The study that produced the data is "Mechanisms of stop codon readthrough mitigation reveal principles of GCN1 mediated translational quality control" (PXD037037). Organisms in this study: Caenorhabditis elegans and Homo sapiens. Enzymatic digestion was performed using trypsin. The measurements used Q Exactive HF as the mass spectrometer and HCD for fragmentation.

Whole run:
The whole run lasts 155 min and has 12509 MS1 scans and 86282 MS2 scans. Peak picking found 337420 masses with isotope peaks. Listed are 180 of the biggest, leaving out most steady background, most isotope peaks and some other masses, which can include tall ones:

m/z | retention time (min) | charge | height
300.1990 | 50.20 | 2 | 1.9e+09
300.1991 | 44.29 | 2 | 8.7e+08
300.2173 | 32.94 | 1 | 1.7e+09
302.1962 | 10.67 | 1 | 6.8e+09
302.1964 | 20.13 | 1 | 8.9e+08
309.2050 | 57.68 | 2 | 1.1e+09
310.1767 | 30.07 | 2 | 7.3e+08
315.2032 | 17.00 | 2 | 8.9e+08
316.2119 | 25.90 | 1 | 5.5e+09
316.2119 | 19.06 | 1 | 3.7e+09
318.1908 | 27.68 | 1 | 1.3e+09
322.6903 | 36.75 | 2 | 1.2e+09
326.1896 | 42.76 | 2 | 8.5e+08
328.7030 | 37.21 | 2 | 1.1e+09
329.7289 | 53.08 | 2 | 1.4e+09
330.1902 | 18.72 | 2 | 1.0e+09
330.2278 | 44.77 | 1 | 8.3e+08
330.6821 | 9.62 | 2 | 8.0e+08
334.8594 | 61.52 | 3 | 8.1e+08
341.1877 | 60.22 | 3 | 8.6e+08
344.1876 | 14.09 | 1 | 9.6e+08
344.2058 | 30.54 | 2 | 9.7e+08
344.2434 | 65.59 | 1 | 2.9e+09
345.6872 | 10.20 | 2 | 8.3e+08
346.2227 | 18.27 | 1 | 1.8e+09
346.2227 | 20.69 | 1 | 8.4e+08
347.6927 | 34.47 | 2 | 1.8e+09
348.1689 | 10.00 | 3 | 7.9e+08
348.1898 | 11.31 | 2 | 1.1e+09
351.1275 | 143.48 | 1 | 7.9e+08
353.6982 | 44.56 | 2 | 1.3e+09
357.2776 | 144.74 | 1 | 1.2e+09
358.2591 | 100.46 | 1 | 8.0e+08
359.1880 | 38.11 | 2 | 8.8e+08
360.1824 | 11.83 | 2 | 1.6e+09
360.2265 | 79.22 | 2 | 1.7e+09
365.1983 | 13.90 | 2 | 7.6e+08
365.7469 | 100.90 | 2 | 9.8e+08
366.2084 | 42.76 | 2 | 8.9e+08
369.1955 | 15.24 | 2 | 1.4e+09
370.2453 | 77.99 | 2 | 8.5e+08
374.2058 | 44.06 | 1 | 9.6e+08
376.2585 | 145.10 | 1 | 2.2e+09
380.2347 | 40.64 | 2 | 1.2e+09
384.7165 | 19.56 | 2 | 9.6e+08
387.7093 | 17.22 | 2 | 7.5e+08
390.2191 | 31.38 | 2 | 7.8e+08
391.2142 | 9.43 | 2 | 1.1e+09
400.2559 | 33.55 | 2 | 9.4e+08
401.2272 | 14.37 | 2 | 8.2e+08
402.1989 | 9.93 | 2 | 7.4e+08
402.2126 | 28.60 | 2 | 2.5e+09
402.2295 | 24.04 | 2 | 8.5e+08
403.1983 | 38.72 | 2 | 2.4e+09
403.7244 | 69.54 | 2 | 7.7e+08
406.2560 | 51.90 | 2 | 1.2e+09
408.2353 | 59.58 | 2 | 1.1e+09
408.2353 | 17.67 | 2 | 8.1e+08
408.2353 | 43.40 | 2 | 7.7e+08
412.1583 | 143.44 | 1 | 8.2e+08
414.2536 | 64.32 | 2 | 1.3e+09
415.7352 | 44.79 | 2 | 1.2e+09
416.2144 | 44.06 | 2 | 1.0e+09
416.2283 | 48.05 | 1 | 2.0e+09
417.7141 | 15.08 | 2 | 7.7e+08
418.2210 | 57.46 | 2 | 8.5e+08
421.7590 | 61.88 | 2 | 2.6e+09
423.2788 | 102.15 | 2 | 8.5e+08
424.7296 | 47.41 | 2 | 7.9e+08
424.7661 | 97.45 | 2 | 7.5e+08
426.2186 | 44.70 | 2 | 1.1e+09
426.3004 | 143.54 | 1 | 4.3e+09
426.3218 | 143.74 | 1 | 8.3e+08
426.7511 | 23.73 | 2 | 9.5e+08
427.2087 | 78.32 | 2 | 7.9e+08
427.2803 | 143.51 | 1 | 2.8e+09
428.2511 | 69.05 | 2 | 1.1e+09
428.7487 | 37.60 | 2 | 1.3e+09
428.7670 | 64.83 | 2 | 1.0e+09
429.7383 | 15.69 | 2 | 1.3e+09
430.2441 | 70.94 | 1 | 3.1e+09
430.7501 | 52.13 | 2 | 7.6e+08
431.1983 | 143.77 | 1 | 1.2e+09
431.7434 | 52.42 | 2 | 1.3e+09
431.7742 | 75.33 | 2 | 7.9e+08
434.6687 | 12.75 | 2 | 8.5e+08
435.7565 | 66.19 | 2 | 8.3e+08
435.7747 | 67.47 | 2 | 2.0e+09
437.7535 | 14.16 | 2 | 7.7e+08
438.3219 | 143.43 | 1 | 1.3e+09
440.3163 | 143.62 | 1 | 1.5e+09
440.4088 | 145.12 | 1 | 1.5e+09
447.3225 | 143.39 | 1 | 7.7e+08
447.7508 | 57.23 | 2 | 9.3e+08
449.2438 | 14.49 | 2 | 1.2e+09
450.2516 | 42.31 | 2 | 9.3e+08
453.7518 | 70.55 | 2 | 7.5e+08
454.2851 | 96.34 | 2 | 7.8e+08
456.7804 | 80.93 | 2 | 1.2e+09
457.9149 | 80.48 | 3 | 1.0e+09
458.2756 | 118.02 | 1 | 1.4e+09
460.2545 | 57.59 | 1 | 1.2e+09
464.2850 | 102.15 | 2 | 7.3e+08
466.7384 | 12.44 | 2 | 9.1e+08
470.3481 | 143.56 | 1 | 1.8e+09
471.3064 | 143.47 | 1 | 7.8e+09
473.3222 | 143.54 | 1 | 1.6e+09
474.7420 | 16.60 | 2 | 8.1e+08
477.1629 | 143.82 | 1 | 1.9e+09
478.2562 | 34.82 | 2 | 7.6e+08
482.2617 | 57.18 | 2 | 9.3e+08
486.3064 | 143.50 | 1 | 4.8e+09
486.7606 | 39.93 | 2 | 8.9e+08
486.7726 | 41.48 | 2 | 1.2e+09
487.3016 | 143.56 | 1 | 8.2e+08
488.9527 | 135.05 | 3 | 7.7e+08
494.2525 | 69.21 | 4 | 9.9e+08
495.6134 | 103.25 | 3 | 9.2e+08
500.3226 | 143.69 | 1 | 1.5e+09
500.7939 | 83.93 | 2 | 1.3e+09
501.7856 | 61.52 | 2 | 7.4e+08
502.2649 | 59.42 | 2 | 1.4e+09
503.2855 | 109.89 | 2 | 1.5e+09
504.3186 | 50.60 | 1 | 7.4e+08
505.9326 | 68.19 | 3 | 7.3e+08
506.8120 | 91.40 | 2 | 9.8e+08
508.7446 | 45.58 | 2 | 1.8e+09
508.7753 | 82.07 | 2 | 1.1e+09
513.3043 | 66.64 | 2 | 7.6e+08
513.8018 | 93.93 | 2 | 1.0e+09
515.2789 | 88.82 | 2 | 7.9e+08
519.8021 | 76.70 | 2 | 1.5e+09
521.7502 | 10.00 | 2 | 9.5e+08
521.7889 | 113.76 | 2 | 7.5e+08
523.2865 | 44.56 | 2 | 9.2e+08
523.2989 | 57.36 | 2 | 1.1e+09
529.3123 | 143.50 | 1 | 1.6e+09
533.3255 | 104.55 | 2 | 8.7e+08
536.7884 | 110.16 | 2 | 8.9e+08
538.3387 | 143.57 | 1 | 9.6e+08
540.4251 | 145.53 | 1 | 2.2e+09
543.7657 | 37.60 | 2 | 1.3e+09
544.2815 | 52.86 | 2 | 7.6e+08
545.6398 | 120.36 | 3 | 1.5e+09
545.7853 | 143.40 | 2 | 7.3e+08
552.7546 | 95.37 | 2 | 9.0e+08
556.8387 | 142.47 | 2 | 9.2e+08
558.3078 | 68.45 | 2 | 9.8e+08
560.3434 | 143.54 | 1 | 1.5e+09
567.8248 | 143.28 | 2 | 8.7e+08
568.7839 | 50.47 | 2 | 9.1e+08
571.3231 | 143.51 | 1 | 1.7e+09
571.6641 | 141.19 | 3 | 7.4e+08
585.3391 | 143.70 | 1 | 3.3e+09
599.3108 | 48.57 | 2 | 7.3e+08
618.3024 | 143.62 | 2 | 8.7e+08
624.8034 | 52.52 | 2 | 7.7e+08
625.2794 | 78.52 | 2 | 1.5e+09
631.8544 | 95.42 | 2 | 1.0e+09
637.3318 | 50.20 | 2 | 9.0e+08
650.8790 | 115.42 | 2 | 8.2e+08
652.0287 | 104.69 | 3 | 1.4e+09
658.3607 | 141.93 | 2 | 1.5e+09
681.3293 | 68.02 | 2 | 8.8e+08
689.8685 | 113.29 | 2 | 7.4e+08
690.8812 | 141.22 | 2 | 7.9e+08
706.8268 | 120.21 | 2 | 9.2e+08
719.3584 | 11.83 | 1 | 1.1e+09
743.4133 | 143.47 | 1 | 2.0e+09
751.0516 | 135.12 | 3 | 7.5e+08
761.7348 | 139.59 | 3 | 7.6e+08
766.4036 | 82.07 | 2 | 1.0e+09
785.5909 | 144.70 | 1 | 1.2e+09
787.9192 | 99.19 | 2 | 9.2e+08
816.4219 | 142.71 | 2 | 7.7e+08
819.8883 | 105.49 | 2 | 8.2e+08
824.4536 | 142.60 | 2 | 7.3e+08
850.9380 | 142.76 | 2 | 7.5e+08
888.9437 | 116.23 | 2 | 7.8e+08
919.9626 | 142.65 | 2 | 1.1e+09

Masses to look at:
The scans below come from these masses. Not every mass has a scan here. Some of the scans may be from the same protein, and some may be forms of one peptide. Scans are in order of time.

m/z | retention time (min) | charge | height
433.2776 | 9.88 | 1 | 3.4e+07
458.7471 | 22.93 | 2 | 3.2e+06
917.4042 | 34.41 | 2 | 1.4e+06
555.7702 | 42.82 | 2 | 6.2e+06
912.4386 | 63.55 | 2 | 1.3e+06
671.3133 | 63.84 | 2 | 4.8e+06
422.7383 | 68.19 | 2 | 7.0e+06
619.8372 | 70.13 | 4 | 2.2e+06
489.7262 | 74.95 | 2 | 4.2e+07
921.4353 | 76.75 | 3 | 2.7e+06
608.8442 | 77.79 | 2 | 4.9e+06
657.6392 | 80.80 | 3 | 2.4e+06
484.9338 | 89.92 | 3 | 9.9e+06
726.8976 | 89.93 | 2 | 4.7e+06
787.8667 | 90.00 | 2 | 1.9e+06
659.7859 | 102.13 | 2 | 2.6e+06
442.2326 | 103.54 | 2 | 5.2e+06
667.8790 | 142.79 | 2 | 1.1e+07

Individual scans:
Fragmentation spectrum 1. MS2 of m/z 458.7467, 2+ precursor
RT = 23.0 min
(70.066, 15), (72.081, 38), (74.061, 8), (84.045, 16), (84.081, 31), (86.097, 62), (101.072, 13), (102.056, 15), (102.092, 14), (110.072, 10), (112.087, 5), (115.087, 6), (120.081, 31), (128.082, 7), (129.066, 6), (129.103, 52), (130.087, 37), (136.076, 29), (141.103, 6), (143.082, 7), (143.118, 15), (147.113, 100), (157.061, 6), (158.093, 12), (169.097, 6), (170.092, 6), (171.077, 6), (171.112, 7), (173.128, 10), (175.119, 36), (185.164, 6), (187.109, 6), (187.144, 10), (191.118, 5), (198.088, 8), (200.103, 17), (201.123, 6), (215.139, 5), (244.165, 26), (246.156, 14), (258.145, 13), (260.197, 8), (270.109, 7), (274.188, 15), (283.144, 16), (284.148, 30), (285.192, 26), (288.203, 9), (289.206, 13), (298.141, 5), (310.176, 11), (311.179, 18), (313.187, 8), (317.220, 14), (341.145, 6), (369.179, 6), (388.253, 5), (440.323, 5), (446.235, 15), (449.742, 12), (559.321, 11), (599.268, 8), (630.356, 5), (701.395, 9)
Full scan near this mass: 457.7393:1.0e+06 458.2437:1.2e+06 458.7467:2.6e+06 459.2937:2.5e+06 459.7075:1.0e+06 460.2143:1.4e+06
Fragment assignments:
175.119,y1
246.156,y2
446.235,y4
559.321,y5
630.356,y6
701.395,y7
158.093,y1-17
198.088,b2-18
270.109,b3-17
341.145,b4-17
101.072,a1
449.742,p-18^2
84.045,imm(E-18)
86.097,imm(L/I)
102.056,imm(E)
112.087,imm(R-17)
Assignment: QSAALAEAR, very high, 99%

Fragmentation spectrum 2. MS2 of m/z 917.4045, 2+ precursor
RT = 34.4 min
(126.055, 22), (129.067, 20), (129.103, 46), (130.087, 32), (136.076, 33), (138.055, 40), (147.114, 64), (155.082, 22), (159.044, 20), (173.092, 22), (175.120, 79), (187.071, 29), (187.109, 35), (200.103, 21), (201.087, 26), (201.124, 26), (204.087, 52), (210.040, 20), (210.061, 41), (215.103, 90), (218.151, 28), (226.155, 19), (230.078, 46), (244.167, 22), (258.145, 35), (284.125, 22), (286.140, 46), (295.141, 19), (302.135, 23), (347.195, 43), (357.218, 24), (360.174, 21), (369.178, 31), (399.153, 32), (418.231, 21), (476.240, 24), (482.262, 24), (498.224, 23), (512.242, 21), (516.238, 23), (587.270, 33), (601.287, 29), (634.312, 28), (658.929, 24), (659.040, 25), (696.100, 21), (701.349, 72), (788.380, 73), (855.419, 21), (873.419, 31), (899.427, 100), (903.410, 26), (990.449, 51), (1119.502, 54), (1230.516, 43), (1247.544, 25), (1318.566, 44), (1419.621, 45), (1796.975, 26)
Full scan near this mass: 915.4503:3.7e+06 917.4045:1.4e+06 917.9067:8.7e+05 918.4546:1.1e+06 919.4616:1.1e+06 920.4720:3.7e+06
Fragment assignments:
147.114,y1
347.195,y3
476.240,y4
701.349,y6
788.380,y7
903.410,y8
990.449,y9
1119.502,y10
1247.544,y11
1318.566,y12
1419.621,y13
215.103,b2
286.140,b3
516.238,b5
587.270,b6
1230.516,b12
129.103,y1-18
130.087,y1-17
498.224,b5-18
187.109,a2
258.145,a3
155.082,internal-TA-18
173.092,internal-TA
187.071,internal-DA
200.103,internal-AQ
201.087,internal-AE
284.125,internal-AET-18
302.135,internal-AET
Assignment: VDAETAQESDSPQEAEK, very high, 99%

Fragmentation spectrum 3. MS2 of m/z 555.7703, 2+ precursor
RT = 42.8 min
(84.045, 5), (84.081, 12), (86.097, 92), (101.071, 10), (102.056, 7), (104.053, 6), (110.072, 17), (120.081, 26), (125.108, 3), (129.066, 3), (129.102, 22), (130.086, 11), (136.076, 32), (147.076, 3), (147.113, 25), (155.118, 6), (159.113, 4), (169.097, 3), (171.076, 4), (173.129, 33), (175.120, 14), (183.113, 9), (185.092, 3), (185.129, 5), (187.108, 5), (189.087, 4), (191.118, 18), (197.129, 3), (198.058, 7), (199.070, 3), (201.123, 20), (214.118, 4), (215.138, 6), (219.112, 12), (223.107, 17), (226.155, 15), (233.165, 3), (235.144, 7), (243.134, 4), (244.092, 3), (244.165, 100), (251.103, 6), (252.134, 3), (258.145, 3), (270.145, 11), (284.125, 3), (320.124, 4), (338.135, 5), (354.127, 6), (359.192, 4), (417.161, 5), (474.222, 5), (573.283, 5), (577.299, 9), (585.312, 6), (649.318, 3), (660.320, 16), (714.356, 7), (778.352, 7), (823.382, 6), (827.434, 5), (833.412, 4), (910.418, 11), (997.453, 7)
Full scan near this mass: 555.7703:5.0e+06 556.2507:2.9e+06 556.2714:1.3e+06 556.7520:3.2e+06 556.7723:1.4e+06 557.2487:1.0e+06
Fragment assignments:
147.113,y1
244.165,y2
359.192,y3
474.222,y4
573.283,y5
660.320,y6
823.382,y7
910.418,y8
997.453,y9
201.123,b2
129.102,y1-18
130.086,y1-17
226.155,y2-18
183.113,b2-18
270.145,b3-18
173.129,a2
159.113,internal-SV-28
169.097,internal-SV-18
187.108,internal-SV
223.107,internal-SY-28
251.103,internal-SY
320.124,internal-SSY-18
338.135,internal-SSY
417.161,internal-SVDD
84.081,imm(K-17)
86.097,imm(L/I)
136.076,imm(Y)
Assignment: LSSYSVDDPK, very high, 99%

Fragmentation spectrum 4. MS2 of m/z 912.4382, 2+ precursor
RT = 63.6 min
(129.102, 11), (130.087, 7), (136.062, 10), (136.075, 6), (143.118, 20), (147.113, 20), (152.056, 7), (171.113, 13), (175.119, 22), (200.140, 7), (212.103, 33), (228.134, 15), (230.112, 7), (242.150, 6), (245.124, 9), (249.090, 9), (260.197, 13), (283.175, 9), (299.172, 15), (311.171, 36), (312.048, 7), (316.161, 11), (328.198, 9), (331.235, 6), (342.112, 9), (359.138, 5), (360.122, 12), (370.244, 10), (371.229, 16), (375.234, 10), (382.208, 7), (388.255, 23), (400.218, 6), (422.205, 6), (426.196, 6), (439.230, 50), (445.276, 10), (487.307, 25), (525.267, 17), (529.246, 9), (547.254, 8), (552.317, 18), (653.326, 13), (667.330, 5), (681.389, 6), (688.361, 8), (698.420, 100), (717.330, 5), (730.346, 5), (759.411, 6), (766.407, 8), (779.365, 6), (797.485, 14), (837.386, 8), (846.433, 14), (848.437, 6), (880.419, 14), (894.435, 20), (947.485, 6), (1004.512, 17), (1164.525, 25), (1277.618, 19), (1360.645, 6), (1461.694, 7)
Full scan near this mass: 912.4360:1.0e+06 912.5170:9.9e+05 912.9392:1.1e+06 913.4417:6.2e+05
Fragment assignments:
147.113,y1
260.197,y2
331.235,y3
445.276,y4
688.361,y6
846.433,y8
947.485,y9
1004.512,y10
1164.525,y11
1277.618,y12
171.113,b2
299.172,b3
400.218,b4
547.254,b5
129.102,y1-18
130.087,y1-17
1360.645,y13-64
1461.694,y14-64
382.208,b4-18
529.246,b5-18
143.118,a2
Assignment: AVQTM[+15.9949]LC[+57.0215]GTSANENAIK, very high, 99%

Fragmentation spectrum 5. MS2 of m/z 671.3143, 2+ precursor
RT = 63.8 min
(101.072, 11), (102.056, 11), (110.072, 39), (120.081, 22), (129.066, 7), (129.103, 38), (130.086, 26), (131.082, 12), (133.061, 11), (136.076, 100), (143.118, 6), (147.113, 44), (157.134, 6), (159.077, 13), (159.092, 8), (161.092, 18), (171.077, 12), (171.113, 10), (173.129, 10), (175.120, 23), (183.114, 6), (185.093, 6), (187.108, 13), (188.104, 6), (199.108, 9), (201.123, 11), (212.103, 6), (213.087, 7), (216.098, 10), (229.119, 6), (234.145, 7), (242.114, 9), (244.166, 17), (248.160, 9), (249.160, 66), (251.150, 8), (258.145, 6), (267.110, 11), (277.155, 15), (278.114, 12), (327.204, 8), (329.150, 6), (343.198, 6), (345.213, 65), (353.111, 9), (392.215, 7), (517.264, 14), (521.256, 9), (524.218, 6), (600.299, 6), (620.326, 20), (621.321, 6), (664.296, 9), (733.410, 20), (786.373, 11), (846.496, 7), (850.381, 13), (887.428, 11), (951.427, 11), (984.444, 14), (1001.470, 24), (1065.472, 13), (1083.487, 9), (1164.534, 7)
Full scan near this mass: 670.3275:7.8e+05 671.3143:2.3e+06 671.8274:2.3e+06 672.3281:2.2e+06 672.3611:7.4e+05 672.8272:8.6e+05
Fragment assignments:
147.113,y1
248.160,y2
345.213,y3
517.264,y5
664.296,y6
850.381,y7
951.427,y8
1065.472,y9
277.155,b2
129.103,y1-18
130.086,y1-17
327.204,y3-18
600.299,y6-64
887.428,y8-64
1001.470,y9-64
1164.534,y10-64
249.160,a2
171.113,internal-PT-28
185.093,internal-DP-28
188.104,internal-NT-28
199.108,internal-PT
213.087,internal-DP
216.098,internal-NT
278.114,internal-YN
136.076,imm(Y)
159.092,imm(W)
Assignment: IYNTWM[+15.9949]GDPTK, very high, 99%

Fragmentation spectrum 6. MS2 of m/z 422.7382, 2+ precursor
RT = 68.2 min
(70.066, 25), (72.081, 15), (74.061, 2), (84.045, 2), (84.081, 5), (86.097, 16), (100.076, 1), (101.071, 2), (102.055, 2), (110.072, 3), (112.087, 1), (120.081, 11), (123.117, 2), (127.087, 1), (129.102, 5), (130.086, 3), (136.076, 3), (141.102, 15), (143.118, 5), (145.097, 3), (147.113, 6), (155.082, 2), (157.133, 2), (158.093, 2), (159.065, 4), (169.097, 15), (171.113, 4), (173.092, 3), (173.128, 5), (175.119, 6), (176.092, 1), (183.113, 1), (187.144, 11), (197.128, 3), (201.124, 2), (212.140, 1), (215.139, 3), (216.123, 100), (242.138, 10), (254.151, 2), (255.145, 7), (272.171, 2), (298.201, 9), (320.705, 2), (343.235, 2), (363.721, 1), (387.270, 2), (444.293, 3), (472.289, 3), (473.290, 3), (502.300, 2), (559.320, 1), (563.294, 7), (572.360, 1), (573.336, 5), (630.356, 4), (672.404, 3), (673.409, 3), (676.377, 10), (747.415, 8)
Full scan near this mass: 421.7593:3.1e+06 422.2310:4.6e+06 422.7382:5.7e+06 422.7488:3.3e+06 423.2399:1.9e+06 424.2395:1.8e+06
Fragment assignments:
175.119,y1
272.171,y2
563.294,y5
676.377,y6
747.415,y7
169.097,b2
158.093,y1-17
255.145,y2-17
141.102,a2
70.066,imm(P)
86.097,imm(L/I)
112.087,imm(R-17)
120.081,imm(F)
Assignment: PALGSFPR, very high, 98%

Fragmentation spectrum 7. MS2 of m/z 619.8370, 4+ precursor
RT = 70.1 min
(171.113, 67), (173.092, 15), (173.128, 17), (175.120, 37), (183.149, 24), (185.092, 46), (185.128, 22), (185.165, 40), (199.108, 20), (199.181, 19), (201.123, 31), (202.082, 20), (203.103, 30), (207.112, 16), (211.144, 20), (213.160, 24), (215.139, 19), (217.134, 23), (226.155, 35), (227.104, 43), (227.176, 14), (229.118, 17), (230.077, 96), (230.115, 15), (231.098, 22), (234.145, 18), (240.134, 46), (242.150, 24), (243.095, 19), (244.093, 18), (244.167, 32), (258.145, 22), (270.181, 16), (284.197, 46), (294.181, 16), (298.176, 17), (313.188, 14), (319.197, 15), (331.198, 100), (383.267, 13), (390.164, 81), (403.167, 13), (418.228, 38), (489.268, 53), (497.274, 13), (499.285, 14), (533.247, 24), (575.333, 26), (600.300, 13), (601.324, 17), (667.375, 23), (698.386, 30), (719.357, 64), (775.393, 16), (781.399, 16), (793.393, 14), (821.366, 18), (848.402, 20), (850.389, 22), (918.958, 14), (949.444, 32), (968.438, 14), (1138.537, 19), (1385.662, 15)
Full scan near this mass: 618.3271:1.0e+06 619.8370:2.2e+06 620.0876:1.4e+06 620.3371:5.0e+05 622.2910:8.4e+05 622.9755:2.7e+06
Fragment assignments:
234.145,y2
331.198,y3
418.228,y4
489.268,y5
719.357,y7
848.402,y8
949.444,y9
1385.662,y13
918.958,y17^2
171.113,b2
284.197,b3
383.267,b4
313.188,y3-18
600.300,y6-18
Assignment: VAIVEKPEPKPEPITETEASPSK, very high, 99%

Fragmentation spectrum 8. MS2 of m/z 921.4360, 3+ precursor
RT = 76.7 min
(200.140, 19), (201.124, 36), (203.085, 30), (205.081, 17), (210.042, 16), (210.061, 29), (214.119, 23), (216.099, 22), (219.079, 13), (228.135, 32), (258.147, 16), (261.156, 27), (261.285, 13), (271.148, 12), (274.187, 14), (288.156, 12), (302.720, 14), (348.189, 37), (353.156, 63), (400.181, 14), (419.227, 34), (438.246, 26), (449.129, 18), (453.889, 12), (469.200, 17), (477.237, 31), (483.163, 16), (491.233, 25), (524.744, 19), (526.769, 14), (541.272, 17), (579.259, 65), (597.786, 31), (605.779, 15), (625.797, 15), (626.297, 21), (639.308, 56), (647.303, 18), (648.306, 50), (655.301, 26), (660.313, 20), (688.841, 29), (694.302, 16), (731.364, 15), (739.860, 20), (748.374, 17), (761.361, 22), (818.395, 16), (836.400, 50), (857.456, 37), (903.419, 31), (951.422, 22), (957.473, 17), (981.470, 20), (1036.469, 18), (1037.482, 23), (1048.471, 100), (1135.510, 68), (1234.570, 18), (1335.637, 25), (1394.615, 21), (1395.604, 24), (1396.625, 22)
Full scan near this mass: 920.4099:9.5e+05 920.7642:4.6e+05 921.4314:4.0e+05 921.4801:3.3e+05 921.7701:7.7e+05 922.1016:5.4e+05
Fragment assignments: no assignments
Assignment: no confident match

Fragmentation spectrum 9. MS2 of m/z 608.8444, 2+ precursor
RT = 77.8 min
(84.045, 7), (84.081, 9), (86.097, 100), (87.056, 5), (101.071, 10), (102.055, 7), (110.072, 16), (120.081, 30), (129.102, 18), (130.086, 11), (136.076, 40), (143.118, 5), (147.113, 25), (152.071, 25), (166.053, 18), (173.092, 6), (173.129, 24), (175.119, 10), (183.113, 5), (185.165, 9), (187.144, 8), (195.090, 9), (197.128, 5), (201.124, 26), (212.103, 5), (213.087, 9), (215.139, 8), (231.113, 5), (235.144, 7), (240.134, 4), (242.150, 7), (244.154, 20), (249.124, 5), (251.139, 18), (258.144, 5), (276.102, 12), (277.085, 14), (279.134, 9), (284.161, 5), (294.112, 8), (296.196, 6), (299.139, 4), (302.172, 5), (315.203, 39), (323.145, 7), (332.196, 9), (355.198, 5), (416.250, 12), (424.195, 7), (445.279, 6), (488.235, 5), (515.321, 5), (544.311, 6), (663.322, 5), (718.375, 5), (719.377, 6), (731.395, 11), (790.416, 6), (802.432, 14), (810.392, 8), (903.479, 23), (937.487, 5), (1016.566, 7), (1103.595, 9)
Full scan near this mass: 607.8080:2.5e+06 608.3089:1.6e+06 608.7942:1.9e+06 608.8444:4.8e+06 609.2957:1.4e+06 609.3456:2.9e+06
Fragment assignments:
147.113,y1
315.203,y3
416.250,y4
515.321,y5
731.395,y7
802.432,y8
903.479,y9
1016.566,y10
1103.595,y11
201.124,b2
129.102,y1-18
130.086,y1-17
183.113,b2-18
296.196,b3-18
173.129,a2
173.092,internal-TA
187.144,internal-IT-28
197.128,internal-IT-18
215.139,internal-IT
284.161,internal-SIT-18
302.172,internal-SIT
84.081,imm(K-17)
86.097,imm(L/I)
Assignment: ISITATDVTPAK, very high, 99%

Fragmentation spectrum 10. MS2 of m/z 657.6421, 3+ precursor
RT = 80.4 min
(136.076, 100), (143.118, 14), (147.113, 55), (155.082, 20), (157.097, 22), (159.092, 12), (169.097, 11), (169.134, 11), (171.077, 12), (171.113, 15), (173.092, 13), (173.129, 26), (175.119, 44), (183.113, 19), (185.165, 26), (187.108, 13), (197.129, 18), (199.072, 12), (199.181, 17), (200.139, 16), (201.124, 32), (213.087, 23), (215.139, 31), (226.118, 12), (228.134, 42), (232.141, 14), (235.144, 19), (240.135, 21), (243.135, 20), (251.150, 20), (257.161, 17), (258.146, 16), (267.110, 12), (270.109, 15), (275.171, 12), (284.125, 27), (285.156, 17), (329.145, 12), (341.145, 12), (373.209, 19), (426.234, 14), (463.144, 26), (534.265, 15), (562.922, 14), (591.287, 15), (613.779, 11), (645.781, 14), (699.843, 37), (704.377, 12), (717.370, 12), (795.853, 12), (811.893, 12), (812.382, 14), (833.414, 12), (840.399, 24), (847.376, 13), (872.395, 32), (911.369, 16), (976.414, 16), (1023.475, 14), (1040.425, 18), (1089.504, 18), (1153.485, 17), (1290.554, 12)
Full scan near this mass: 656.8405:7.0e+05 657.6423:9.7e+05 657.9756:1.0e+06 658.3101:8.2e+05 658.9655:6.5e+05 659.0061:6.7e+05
Fragment assignments:
147.113,y1
275.171,y2
911.369,y7
1290.554,y10
645.781,y10^2
872.395,y15^2
228.134,b3
285.156,b4
257.161,y2-18
258.146,y2-17
847.376,y7-64
976.414,y8-64
1089.504,y9-64
613.779,y10-64^2
840.399,y15-64^2
200.139,a3
270.109,internal-GPD
284.125,internal-PDA
341.145,internal-GPDA
534.265,internal-PDALH
Assignment: GGLGPDALHLESC[+57.0215]M[+15.9949]NQQK, high, 90%

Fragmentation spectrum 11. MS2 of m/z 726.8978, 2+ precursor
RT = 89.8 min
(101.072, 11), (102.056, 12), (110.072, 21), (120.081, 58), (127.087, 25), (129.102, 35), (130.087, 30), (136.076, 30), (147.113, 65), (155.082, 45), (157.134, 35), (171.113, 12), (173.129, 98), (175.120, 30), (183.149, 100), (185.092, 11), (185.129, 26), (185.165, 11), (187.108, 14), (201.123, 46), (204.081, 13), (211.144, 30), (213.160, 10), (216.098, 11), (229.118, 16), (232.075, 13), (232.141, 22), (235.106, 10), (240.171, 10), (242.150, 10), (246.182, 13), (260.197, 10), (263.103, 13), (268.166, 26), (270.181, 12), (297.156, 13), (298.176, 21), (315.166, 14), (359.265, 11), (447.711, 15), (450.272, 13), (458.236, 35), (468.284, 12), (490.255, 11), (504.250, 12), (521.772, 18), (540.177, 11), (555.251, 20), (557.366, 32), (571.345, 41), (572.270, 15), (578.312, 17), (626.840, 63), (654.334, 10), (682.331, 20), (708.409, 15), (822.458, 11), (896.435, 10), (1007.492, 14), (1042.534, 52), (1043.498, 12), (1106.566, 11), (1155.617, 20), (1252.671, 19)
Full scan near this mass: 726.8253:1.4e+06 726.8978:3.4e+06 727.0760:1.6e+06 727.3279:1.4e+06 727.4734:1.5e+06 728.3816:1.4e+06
Fragment assignments:
147.113,y1
246.182,y2
359.265,y3
571.345,y5
708.409,y6
1042.534,y9
521.772,y9^2
1155.617,y10
578.312,y10^2
1252.671,y11
626.840,y11^2
201.123,b2
298.176,b3
468.284,b5
490.255,b9^2
129.102,y1-18
130.087,y1-17
450.272,b5-18
173.129,a2
270.181,a3
171.113,internal-LG
183.149,internal-LP-28
185.165,internal-LV-28
211.144,internal-LP
213.160,internal-LV
229.118,internal-DL
268.166,internal-PLG
682.331,internal-PLGYNH
110.072,imm(H)
136.076,imm(Y)
Assignment: SLPLGYNHPDLVK, very high, 99%

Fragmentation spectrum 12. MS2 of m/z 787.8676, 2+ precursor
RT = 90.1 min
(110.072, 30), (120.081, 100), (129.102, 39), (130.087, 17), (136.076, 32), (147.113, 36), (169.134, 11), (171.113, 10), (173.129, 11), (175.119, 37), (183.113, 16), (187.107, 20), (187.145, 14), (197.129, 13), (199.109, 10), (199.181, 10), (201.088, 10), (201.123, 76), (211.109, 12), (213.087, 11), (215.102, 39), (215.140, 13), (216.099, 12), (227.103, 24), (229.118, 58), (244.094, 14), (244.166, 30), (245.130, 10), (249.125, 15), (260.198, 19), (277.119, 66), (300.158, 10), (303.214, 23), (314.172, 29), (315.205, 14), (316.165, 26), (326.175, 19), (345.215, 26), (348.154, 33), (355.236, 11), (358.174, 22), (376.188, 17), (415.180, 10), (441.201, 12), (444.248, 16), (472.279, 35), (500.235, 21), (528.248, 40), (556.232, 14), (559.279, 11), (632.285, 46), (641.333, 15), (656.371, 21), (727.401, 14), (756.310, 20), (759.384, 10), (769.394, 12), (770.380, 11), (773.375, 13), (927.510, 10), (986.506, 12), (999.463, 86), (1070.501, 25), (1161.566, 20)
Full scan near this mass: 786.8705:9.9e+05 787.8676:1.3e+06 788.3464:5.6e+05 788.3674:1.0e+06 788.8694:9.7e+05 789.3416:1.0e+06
Fragment assignments:
147.113,y1
244.166,y2
315.205,y3
444.248,y4
559.279,y5
773.375,y7
999.463,y9
500.235,y9^2
1070.501,y10
229.118,b2
376.188,b3
129.102,y1-18
130.087,y1-17
211.109,b2-18
358.174,b3-18
201.123,a2
326.175,internal-PEV
348.154,internal-FEA
441.201,internal-PEVD
120.081,imm(F)
Assignment: EVFEAPEVDDEAPK, very high, 99%

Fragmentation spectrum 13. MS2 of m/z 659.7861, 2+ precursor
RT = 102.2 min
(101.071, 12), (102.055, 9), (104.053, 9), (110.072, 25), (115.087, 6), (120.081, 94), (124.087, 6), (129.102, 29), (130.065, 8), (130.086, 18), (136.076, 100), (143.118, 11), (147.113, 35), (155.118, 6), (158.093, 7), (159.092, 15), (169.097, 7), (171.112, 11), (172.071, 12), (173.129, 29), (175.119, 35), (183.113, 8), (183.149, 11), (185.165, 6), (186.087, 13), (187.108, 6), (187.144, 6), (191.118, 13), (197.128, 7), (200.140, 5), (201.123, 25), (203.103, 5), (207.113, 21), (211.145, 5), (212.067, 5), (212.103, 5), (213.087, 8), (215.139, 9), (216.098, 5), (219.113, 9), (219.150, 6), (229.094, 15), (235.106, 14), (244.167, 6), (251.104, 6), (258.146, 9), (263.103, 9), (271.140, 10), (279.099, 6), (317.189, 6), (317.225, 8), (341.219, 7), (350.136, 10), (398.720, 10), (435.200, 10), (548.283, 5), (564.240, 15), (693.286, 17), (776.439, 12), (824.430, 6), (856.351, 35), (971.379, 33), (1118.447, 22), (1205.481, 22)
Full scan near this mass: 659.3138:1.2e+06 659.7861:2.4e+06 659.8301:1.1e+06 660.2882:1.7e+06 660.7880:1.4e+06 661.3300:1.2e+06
Fragment assignments:
175.119,y1
435.200,y3
564.240,y4
693.286,y5
856.351,y6
971.379,y7
1118.447,y8
1205.481,y9
201.123,b2
158.093,y1-17
183.113,b2-18
173.129,a2
207.113,internal-SF-28
235.106,internal-SF
251.104,internal-DY-28
263.103,internal-FD
279.099,internal-DY
350.136,internal-SFD
102.055,imm(E)
104.053,imm(M)
120.081,imm(F)
136.076,imm(Y)
Assignment: LSFDYEEMER, very high, 99%

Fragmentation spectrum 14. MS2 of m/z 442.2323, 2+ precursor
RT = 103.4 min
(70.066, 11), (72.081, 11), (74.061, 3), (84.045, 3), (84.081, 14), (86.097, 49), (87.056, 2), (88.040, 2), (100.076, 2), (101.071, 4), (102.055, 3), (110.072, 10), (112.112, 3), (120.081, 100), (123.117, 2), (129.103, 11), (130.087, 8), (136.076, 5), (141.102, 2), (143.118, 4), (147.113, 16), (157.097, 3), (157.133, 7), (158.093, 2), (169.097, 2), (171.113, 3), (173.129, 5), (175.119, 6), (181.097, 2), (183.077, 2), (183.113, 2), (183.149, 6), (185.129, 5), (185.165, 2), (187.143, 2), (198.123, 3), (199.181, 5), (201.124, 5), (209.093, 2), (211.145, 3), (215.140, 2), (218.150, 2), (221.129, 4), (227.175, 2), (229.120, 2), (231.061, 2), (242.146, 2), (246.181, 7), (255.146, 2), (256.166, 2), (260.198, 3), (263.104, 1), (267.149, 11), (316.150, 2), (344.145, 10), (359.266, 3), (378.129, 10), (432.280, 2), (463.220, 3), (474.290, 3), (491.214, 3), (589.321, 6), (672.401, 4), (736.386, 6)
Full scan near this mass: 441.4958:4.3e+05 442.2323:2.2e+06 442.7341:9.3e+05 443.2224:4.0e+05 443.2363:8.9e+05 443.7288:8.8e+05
Fragment assignments:
147.113,y1
246.181,y2
359.266,y3
474.290,y4
589.321,y5
736.386,y6
129.103,y1-18
130.087,y1-17
267.149,a2
201.124,internal-DL-28
229.120,internal-DL
231.061,internal-DD
263.104,internal-FD
344.145,internal-DDL
378.129,internal-FDD
491.214,internal-FDDL
72.081,imm(V)
84.081,imm(K-17)
86.097,imm(L/I)
88.040,imm(D)
120.081,imm(F)
Assignment: FFDDLVK, very high, 99%

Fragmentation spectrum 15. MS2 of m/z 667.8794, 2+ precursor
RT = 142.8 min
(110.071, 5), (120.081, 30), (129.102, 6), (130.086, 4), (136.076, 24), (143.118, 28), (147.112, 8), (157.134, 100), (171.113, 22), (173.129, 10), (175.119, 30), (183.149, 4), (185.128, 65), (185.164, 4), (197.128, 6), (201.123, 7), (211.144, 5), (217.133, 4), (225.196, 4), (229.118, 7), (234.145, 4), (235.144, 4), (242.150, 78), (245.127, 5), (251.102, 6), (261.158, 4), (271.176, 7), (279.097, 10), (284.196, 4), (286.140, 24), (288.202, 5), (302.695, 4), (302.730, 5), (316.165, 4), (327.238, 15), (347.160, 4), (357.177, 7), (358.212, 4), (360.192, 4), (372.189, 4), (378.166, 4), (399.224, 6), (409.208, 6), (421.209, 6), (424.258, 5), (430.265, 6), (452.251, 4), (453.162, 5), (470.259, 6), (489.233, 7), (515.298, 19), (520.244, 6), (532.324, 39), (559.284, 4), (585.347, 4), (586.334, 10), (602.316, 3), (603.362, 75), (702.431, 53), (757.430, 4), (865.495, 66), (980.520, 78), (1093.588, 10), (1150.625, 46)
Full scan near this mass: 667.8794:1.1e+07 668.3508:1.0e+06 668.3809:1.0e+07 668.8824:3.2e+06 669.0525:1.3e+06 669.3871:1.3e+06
Fragment assignments:
175.119,y1
288.202,y2
532.324,y4
603.362,y5
702.431,y6
865.495,y7
980.520,y8
1150.625,y10
185.128,b2
242.150,b3
470.259,b5
271.176,y2-17
515.298,y4-17
586.334,y5-17
452.251,b5-18
157.134,a2
143.118,internal-LG-28
171.113,internal-LG
201.123,internal-LD-28
217.133,internal-PF-28
229.118,internal-LD
245.127,internal-PF
251.102,internal-DY-28
261.158,internal-FL
279.097,internal-DY
284.196,internal-LGL
286.140,internal-GLD
316.165,internal-APF
358.212,internal-PFL
378.166,internal-DYV
399.224,internal-LGLD
120.081,imm(F)
136.076,imm(Y)
Assignment: ALGLDYVAPFLR, very high, 99%

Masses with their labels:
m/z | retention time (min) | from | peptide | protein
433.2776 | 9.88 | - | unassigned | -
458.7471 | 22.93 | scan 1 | QSAALAEAR | acin-1
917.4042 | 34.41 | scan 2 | VDAETAQESDSPQEAEK | acin-1
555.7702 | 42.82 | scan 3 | LSSYSVDDPK | ttll-12
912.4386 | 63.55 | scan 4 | AVQTM[+15.9949]LC[+57.0215]GTSANENAIK | gta-1
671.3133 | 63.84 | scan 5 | IYNTWM[+15.9949]GDPTK | gta-1
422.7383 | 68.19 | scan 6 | PALGSFPR | gta-1
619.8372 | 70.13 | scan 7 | VAIVEKPEPKPEPITETEASPSK | acin-1
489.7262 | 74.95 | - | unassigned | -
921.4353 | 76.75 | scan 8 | unassigned | -
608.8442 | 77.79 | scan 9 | ISITATDVTPAK | wdr-46
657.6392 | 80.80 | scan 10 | GGLGPDALHLESC[+57.0215]M[+15.9949]NQQK | gta-1
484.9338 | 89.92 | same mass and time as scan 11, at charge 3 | SLPLGYNHPDLVK | gta-1
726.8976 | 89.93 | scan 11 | SLPLGYNHPDLVK | gta-1
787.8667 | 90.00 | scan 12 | EVFEAPEVDDEAPK | wdr-46
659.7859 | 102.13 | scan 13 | LSFDYEEMER | swsn-4
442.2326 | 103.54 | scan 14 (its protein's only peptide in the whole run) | FFDDLVK | START domain-containing protein (Q9TYZ4) (rests on one peptide)
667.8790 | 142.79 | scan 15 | ALGLDYVAPFLR | Uncharacterized protein (Q9XU45)

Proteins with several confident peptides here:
- Scans 1, 2 and 7: 3 peptides of SAP domain-containing protein (acin-1, P91156). These scans cover residues 70-78, 137-159 and 174-190 of its 580 residues.
- Scans 4, 5, 6, 10 and 11: 5 peptides of Probable 4-aminobutyrate aminotransferase, mitochondrial (gta-1, Q21217). These scans cover residues 86-98, 113-120, 141-157, 169-186 and 362-372 of its 483 residues.
- Scans 9 and 12: 2 peptides of WD repeat-containing protein 46 (wdr-46, Q19873). These scans cover residues 16-27 and 558-571 of its 580 residues.